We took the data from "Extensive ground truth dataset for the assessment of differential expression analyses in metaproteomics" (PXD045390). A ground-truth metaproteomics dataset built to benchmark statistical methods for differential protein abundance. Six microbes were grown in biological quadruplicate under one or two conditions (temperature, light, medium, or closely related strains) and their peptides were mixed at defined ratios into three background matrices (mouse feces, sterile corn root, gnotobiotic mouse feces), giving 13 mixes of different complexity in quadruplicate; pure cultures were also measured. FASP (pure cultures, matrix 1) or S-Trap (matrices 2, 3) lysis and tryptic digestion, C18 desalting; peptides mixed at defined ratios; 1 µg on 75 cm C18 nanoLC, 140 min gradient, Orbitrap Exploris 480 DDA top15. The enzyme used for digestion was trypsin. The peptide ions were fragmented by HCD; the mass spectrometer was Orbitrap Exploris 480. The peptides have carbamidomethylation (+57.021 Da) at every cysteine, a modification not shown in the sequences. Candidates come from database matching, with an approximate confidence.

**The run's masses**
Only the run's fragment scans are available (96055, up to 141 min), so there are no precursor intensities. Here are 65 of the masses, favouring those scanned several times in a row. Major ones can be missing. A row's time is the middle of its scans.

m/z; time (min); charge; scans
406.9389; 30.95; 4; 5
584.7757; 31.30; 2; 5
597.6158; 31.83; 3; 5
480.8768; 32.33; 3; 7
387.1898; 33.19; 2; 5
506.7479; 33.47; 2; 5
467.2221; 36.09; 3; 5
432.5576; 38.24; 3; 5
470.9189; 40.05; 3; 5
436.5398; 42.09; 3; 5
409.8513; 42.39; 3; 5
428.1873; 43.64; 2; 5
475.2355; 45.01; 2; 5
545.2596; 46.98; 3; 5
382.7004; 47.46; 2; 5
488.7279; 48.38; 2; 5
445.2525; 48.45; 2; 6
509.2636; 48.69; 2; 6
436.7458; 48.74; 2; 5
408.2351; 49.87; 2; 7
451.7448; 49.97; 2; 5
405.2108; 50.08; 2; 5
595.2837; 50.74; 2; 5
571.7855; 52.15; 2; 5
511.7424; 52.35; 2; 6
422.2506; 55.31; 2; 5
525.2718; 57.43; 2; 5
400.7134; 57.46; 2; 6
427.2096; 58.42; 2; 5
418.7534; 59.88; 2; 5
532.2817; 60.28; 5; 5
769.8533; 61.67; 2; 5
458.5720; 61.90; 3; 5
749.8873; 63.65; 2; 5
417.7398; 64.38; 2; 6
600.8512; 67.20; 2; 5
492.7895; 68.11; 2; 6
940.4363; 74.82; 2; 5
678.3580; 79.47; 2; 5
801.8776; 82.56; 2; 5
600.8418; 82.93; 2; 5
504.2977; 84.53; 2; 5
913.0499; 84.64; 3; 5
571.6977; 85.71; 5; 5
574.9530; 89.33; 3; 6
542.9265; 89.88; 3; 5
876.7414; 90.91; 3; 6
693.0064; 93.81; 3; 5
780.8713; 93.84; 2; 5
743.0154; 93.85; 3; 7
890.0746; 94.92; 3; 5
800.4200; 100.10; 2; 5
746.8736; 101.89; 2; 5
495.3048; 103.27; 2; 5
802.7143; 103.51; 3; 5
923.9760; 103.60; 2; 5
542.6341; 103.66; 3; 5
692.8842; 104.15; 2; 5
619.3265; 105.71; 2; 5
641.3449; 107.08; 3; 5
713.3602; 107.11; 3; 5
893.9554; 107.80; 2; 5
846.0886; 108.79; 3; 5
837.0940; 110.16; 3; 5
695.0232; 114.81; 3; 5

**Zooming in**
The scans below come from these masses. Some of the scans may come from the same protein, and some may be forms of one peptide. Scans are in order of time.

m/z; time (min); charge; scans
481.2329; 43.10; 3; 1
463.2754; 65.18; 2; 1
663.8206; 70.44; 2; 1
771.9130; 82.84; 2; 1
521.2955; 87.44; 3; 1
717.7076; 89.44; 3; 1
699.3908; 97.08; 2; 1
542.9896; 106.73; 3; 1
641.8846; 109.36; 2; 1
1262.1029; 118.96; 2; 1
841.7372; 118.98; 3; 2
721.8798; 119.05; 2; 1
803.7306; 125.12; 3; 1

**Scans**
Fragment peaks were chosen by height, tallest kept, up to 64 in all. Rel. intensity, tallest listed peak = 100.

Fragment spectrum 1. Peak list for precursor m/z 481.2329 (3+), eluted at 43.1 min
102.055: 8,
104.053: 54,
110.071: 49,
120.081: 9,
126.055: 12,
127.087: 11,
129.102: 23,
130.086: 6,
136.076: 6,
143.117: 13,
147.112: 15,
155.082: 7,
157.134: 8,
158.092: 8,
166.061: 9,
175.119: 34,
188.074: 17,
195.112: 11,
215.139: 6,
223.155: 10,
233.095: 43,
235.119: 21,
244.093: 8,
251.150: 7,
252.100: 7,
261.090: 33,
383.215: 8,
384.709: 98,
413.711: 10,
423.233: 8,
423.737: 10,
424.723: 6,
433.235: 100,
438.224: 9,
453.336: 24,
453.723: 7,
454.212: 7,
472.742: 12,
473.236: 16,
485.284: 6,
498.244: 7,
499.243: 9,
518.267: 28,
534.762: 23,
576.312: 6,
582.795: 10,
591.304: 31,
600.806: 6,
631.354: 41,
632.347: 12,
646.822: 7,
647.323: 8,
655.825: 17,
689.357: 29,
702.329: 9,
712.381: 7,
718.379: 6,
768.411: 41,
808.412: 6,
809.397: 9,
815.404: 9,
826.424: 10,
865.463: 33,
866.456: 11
Peptide: MELAGNHGSAEVAR
Match confidence: 99%
Next best: none
Explained peaks:
- imm(M), 104.053
- imm(H), 110.071
- a2+, 233.095
- y1+, 175.119
- b2+, 261.090
- y12++, 591.304
- y7+, 689.357
- y11++, 534.762
- y13++, 655.825
- y12-NH3++, 582.795
- y8++, 413.711
- y8+, 826.424
- y10++, 499.243
- y8-NH3+, 809.397
- imm(E), 102.055
- y13-H2O++ 13C, 647.323
- y1-NH3+, 158.092
- y13-H2O++, 646.822
- y8-H2O+, 808.412

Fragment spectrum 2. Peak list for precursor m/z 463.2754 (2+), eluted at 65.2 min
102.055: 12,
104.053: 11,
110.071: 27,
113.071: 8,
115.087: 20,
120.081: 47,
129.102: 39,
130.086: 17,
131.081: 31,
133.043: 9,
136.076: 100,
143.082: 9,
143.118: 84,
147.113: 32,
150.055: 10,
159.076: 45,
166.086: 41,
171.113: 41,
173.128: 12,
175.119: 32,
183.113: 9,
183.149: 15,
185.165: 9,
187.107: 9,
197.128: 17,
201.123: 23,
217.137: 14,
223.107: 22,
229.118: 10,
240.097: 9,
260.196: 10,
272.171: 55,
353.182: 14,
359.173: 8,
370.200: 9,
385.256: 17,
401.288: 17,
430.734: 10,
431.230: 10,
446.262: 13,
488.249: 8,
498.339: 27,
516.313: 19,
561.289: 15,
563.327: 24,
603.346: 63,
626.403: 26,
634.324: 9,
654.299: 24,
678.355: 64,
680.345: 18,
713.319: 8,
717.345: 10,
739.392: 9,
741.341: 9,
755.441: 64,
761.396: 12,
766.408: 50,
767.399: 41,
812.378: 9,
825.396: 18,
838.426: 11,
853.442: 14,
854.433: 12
Peptide: AVEQLIPR
Match confidence: 95%
Next best: none
Explained peaks:
- a2+, 143.118
- y6+, 755.441
- y2+, 272.171
- b2+, 171.113
- y1+, 175.119
- y4+, 498.339
- y5+, 626.403
- y3+, 385.256
- imm(E), 102.055

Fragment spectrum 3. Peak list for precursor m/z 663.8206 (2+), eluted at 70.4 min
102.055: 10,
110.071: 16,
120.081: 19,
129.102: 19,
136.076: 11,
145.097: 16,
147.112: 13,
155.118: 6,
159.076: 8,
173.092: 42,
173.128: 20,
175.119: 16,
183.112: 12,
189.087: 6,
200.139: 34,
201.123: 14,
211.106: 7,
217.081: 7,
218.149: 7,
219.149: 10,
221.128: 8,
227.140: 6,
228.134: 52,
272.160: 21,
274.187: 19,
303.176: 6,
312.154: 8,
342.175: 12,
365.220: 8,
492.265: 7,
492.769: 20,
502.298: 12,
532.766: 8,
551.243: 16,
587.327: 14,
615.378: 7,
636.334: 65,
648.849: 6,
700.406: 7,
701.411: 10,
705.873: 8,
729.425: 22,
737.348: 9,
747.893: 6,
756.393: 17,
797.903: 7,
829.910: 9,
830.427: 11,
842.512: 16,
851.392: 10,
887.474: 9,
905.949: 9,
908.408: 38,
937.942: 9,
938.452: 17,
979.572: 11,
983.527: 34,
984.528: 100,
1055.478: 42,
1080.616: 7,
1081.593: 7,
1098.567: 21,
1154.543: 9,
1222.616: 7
Peptide: TAVFGNGDEAFAK
Match confidence: 99%
Next best: none
Explained peaks:
- b2+, 173.092
- y10+, 1055.478
- y9+, 908.408
- y2-H2O+, 200.139
- b3+, 272.160
- imm(F), 120.081
- y1-H2O+, 129.102
- a2+, 145.097
- y2-NH3+, 201.123
- y1+, 147.112
- imm(E), 102.055
- y8+, 851.392
- y11+, 1154.543
- y7+, 737.348
- y3+, 365.220
- y2+, 218.149
Likely co-fragmented peptide: LSEM[+15.9949]TNSETHLNIVEVR, 3+, precursor 663.33. Ions: y1+ 175.119, y2+ 274.187, y4+ 502.298, y5+ 615.378, y6+ 729.425, y7+ 842.512, y8+ 979.572, y9+ 1080.616

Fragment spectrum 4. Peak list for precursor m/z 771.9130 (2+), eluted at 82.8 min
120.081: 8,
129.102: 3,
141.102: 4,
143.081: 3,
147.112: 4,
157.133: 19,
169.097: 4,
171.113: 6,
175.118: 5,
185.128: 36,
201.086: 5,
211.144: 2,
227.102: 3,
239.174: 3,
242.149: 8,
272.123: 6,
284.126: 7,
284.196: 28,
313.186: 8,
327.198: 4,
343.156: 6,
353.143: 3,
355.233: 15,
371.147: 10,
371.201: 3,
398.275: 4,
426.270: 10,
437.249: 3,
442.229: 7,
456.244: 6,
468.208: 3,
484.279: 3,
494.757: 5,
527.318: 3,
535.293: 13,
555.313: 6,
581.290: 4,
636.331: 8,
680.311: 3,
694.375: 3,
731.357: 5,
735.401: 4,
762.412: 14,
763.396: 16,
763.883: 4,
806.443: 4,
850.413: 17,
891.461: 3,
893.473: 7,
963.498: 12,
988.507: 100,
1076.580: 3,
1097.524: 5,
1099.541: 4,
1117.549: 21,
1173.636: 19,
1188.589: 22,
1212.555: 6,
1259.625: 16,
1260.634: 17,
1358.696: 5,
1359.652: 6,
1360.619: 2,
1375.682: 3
Peptide: no confident match
A peptide near this m/z would explain some peaks: IAFDGM[+15.9949]SAVTGPYAK, 2+, precursor 772.38. Ions: y1+ 147.112, b2+ 185.128, y6+ 636.331, y7+ 735.401, y8+ 806.443, y9+ 893.473, y11+ 1097.524, y12+ 1212.555

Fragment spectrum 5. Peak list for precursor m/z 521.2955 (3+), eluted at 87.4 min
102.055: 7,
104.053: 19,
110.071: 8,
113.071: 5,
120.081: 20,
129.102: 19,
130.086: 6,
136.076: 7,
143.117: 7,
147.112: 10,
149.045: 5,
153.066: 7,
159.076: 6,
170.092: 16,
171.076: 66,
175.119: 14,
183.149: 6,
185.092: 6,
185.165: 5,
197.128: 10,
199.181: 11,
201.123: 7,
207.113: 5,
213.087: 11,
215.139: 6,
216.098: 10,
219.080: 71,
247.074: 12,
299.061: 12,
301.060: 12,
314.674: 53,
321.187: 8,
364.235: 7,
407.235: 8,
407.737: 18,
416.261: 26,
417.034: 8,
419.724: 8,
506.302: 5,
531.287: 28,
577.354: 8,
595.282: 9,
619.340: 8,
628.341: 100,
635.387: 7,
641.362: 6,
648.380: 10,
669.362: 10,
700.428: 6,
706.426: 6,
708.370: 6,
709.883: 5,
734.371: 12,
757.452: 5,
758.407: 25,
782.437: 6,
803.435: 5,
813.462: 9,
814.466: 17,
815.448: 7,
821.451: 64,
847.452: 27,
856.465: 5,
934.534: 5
Peptide: LLHGTLADLPDLQR
Match confidence: 99%
Next best: none
Explained peaks:
- y5+, 628.341
- b8+, 821.451
- y5++, 314.674
- y4+, 531.287
- y3+, 416.261
- y1+, 175.119
- a2+, 199.181
- y7-H2O++, 419.724
- imm(H), 110.071
- b6+, 635.387
- b3+, 364.235
- b7+, 706.426
- b8-H2O+, 803.435
- b9+, 934.534

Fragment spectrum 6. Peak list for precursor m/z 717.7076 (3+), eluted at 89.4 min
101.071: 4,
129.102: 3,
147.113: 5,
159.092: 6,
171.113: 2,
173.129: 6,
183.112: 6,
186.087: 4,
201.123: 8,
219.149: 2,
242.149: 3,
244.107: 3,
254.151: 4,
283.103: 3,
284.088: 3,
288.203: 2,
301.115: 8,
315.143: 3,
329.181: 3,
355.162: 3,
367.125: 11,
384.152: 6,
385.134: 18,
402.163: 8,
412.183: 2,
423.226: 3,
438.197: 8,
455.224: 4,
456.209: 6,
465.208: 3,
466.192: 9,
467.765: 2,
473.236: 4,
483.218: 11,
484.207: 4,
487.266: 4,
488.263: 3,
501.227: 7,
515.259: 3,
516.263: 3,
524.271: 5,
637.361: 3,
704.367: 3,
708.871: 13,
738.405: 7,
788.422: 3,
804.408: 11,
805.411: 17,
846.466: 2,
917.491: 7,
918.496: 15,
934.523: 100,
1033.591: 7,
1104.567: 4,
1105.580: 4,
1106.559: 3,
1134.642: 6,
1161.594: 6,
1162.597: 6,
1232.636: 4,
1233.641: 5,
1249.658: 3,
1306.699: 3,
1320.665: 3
Peptide: unassigned

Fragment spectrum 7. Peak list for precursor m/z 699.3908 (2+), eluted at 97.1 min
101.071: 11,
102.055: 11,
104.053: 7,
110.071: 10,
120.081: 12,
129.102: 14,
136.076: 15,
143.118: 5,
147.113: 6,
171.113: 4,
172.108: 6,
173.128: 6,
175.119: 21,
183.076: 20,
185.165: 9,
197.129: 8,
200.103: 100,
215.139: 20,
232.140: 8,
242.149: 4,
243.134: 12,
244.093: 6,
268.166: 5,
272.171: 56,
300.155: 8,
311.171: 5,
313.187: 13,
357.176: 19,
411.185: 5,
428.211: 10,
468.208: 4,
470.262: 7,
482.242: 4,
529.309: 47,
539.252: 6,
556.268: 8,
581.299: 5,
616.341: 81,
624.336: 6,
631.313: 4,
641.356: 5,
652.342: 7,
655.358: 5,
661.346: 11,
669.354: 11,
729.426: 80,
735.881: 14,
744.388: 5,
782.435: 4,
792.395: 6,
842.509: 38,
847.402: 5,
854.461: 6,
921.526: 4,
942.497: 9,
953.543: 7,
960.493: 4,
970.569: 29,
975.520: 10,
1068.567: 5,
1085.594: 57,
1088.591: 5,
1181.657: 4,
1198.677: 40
Peptide: AQIDQLLSPSLGR
Match confidence: 99%
Next best: none
Explained peaks:
- b2+, 200.103
- y6+, 616.341
- y7+, 729.426
- y10+, 1085.594
- y5+, 529.309
- y11+, 1198.677
- y8+, 842.509
- y9+, 970.569
- y1+, 175.119
- b2-NH3+, 183.076
- int. QID, 357.176
- b3+, 313.187
- b6+, 669.354
- imm(Q), 101.071
- b4+, 428.211
- y2+, 232.140
- b5+, 556.268
- int. IDQL, 470.262
- y9-NH3+, 953.543
- int. DQ, 244.093
- a2+, 172.108
- b4-NH3+, 411.185
- int. LG-CO, 143.118
- y10-NH3+, 1068.567
- y12-NH3++, 655.358
- b7+, 782.435
- y11-NH3+, 1181.657
- int. QI, 242.149
- int. LG, 171.113

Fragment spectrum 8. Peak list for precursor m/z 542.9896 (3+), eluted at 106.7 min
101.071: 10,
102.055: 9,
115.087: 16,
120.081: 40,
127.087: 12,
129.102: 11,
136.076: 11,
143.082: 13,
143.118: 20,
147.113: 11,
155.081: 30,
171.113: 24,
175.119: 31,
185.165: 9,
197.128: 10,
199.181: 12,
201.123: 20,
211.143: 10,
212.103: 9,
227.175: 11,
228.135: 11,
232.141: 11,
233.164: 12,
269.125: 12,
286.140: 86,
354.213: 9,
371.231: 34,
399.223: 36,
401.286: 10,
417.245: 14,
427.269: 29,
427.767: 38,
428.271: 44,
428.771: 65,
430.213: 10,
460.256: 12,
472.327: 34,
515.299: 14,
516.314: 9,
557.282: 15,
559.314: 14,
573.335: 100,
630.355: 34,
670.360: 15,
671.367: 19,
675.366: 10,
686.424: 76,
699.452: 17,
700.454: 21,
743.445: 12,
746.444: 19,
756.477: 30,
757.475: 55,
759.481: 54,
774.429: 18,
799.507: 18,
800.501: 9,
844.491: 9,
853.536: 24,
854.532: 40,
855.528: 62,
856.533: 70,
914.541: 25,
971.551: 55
Peptide: not identified
A peptide near this m/z would explain some peaks: IGDILGVLER, 2+, precursor 542.82. Ions: b2+ 171.113, y1+ 175.119, b3+ 286.140, b4+ 399.223, y3+ 417.245, y4+ 516.314, y5+ 573.335, y6+ 686.424, y7+ 799.507, y9+ 971.551

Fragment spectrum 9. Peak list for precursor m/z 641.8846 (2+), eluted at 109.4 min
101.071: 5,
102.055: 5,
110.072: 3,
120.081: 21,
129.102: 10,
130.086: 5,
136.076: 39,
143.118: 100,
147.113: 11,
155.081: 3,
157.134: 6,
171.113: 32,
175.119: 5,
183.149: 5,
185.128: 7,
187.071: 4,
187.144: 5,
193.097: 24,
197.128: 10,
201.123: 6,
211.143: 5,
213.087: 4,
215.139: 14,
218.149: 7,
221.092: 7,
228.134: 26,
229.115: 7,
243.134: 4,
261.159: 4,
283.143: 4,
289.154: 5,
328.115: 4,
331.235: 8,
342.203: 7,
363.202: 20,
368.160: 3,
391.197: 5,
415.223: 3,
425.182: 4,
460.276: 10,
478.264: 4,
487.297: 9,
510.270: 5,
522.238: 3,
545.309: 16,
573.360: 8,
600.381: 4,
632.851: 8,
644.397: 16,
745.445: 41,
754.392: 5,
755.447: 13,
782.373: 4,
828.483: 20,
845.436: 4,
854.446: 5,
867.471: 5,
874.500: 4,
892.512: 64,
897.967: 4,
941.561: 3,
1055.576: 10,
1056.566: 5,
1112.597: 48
Peptide: EVLLPTGLVDVK
Match confidence: 60%
Next best: none
Explained peaks:
- y8+, 828.483
- y1+, 147.113
- y1-H2O+, 129.102
- y4+, 460.276
- y5+, 573.360
- b2+, 229.115
- b3+, 342.203
- a2+, 201.123
- y1-NH3+, 130.086
- a1+, 102.055
- y9+, 941.561
Likely co-fragmented peptide: GIGYFTALELAK, 2+, precursor 641.85. Ions: b2+ 171.113, y2+ 218.149, b3+ 228.134, y3+ 331.235, b4+ 391.197, y6+ 644.397, y7+ 745.445, y8+ 892.512, y9+ 1055.576, y10+ 1112.597

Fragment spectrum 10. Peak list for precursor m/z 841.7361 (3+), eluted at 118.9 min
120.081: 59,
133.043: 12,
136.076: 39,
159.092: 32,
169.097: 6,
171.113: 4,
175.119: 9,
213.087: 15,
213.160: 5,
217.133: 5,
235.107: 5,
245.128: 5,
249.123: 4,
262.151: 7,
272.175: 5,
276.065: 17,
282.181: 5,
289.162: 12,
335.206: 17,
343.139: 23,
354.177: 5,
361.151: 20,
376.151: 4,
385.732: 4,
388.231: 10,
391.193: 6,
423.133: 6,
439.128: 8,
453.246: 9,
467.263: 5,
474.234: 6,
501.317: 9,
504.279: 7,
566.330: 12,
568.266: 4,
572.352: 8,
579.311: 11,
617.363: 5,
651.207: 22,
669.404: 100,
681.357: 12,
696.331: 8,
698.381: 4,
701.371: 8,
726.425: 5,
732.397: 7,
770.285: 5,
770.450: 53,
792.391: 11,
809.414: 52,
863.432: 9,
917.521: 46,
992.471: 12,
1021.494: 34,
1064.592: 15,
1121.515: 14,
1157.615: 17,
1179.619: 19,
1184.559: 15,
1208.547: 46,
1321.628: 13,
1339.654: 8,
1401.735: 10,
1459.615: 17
Peptide: IPANAVDQPDYCDFFTPALVNR
Match confidence: 99%
Next best: none
Explained peaks:
- y6+, 669.404
- imm(F), 120.081
- y7+, 770.450
- b8+, 809.414
- y8+, 917.521
- imm(Y), 136.076
- b10+, 1021.494
- int. PDYCD, 651.207
- y10+, 1179.619
- int. CD, 276.065
- b13+, 1459.615
- y6++, 335.206
- b11+, 1184.559
- y9+, 1064.592
- int. PD, 213.087
- y19++, 1121.515
- y11-H2O+, 1321.628
- b7+, 681.357
- y2+, 289.162
- b6+, 566.330
- imm(C(cam)), 133.043
- b8-NH3+, 792.391
- y3+, 388.231
- y1+, 175.119
- y4+, 501.317
- int. PANAV, 453.246
- y5+, 572.352
- int. DYC, 439.128
- y11+, 1339.654
- int. CDF, 423.133
- int. PA, 169.097
- b5+, 467.263
- b3+, 282.181
- int. PANA, 354.177
- int. LV, 213.160
- int. PDY, 376.151
- int. AV, 171.113
- y7++, 385.732
- int. FT, 249.123

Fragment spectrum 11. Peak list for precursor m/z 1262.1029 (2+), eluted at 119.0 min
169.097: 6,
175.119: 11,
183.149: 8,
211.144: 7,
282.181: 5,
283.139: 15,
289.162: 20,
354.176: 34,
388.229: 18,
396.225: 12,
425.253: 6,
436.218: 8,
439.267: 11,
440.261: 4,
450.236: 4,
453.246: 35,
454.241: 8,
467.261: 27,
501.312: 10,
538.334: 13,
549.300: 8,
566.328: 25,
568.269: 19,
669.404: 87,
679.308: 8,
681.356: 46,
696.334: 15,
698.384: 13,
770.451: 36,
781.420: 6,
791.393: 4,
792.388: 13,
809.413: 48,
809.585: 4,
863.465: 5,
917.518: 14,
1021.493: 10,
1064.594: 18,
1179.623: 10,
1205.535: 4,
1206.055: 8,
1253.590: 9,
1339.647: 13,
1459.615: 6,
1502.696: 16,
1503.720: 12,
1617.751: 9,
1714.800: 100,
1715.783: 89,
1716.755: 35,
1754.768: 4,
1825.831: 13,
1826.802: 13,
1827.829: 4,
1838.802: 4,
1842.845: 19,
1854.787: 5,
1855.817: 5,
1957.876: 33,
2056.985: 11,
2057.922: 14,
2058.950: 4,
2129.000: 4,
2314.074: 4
The same neutral mass as scan 10, in a different charge state and at about the same time. Shared peaks include that scan's y3+, y4+, y6+, y7+, y8+, y9+, y10+ and y11+.
Peptide: IPANAVDQPDYCDFFTPALVNR
Match confidence: 99%
Next best: none
Explained peaks:
- y14+, 1714.800
- y6+, 669.404
- b8+, 809.413
- b7+, 681.356
- y7+, 770.451
- int. PANAV, 453.246
- int. PANA, 354.176
- y16+, 1957.876
- b5+, 467.261
- b6+, 566.328
- y2+, 289.162
- y15+, 1842.845
- int. PANAVD, 568.269
- y9+, 1064.594
- y3+, 388.229
- y12+, 1502.696
- int. PAN, 283.139
- y8+, 917.518
- a16+, 1826.802
- y11+, 1339.647
- b8-NH3+, 792.388
- a6+, 538.334
- y15-NH3+, 1825.831
- b4+, 396.225
- y1+, 175.119
- a5+, 439.267
- y10+, 1179.623
- b10+, 1021.493
- y4+, 501.312
- prec-NH3++, 1253.590
- a2+, 183.149
- b6-NH3+, 549.300
- b2+, 211.144
- b13+, 1459.615
- a8+, 781.420
- int. PA, 169.097
- b16+, 1854.787
- b3+, 282.181
- b5-NH3+, 450.236

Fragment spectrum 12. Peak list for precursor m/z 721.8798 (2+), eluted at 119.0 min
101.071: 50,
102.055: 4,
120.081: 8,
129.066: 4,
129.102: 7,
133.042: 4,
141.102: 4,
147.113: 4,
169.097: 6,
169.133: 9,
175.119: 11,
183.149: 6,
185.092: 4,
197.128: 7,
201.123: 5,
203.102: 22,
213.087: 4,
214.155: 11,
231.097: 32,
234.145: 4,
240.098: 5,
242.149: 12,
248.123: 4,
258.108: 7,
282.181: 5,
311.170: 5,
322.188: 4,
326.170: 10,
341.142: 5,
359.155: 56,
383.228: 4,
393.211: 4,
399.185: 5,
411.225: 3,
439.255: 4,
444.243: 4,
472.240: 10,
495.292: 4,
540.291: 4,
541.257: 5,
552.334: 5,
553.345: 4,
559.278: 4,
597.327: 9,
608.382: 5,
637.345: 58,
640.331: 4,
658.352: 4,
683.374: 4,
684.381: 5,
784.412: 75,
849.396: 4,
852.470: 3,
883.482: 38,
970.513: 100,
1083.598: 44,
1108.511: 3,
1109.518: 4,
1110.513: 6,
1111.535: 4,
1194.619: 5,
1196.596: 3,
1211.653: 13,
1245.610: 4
Peptide: TEQLSVFPAFFR isolated at M+1
Match confidence: 99%
Next best: none
Explained peaks:
- y8+, 970.513
- y6+, 784.412
- y5+, 637.345
- b3+, 359.155
- imm(Q), 101.071
- y9+, 1083.598
- y7+, 883.482
- b2+, 231.097
- a2+, 203.102
- y10+, 1211.653
- int. QL, 242.149
- int. QL-CO, 214.155
- y1+, 175.119
- b4+, 472.240
- y10-H2O++, 597.327
- imm(F), 120.081
- int. EQ, 258.108
- int. PA, 169.097
- b3-H2O+, 341.142
- b5-H2O+, 541.257
- int. LS, 201.123
- y10-NH3+, 1194.619
- int. EQ-H2O, 240.098
- b6-H2O+, 640.331
- int. PA-CO, 141.102
- y2+, 322.188
- a4+, 444.243
- y4+, 540.291
- b2-H2O+, 213.087
- imm(E), 102.055

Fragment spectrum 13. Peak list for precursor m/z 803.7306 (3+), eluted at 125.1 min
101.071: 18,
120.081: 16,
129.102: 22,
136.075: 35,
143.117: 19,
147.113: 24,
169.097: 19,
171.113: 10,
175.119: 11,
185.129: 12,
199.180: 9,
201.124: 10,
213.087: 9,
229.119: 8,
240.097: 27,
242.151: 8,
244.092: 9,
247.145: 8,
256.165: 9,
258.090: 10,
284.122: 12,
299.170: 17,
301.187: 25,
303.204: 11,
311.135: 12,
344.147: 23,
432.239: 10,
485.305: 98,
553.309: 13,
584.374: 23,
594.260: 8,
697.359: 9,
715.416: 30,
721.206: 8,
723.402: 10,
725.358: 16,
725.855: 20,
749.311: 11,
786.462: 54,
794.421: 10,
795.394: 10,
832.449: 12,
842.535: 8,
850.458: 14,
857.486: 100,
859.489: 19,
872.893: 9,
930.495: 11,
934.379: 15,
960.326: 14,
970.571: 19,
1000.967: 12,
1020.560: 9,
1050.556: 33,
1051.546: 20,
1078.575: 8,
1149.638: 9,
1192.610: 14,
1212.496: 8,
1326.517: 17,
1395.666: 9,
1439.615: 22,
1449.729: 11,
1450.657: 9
Peptide: AVQDDGYGQYDNLIAAMVPALGK
Match confidence: 99%
Next best: none
Explained peaks:
- y9+, 857.486
- y5+, 485.305
- y8+, 786.462
- imm(Y), 136.075
- y7+, 715.416
- y1+, 147.113
- y6+, 584.374
- b13+, 1439.615
- y1-H2O+, 129.102
- int. PA, 169.097
- y10+, 970.571
- a2+, 143.117
- imm(Q), 101.071
- b12+, 1326.517
- b3+, 299.170
- b9+, 934.379
- int. IA, 185.129
- b7+, 749.311
- b2+, 171.113
- int. IAA, 256.165
- int. QD, 244.092
- b11+, 1212.496
- int. ALG, 242.151

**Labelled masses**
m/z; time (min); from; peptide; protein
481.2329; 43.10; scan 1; MELAGNHGSAEVAR; Uncharacterized protein (Q1MA94)
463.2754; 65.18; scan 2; AVEQLIPR; cysG2
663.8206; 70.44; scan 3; TAVFGNGDEAFAK; cysG2
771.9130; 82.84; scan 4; no label; -
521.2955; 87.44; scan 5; LLHGTLADLPDLQR; cysG2
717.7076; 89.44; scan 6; no label; -
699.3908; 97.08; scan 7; AQIDQLLSPSLGR; cysG2
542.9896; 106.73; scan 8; no label; -
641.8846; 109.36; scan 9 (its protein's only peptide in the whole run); EVLLPTGLVDVK (uncertain); DUF3052 domain-containing protein (Q1MDP2), if the peptide is right (rests on one peptide)
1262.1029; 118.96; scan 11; IPANAVDQPDYCDFFTPALVNR; cysG2
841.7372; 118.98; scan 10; IPANAVDQPDYCDFFTPALVNR; cysG2
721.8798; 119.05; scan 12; TEQLSVFPAFFR isolated at M+1; cysG2
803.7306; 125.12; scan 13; AVQDDGYGQYDNLIAAMVPALGK; Uncharacterized protein (Q1MA94)

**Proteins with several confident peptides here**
- Scans 1 and 13: 2 peptides of Uncharacterized protein (RL4662, Q1MA94, Rhizobium johnstonii). These scans cover residues 40-53 and 157-179 of its 478 residues.
- Scans 2, 3, 5, 7, 10, 11 and 12: 6 peptides of Siroheme synthase (cysG2, Q1MGY7, Rhizobium johnstonii). These scans cover residues 7-18, 24-36, 107-128, 150-162, 173-180 and 427-440 of its 480 residues.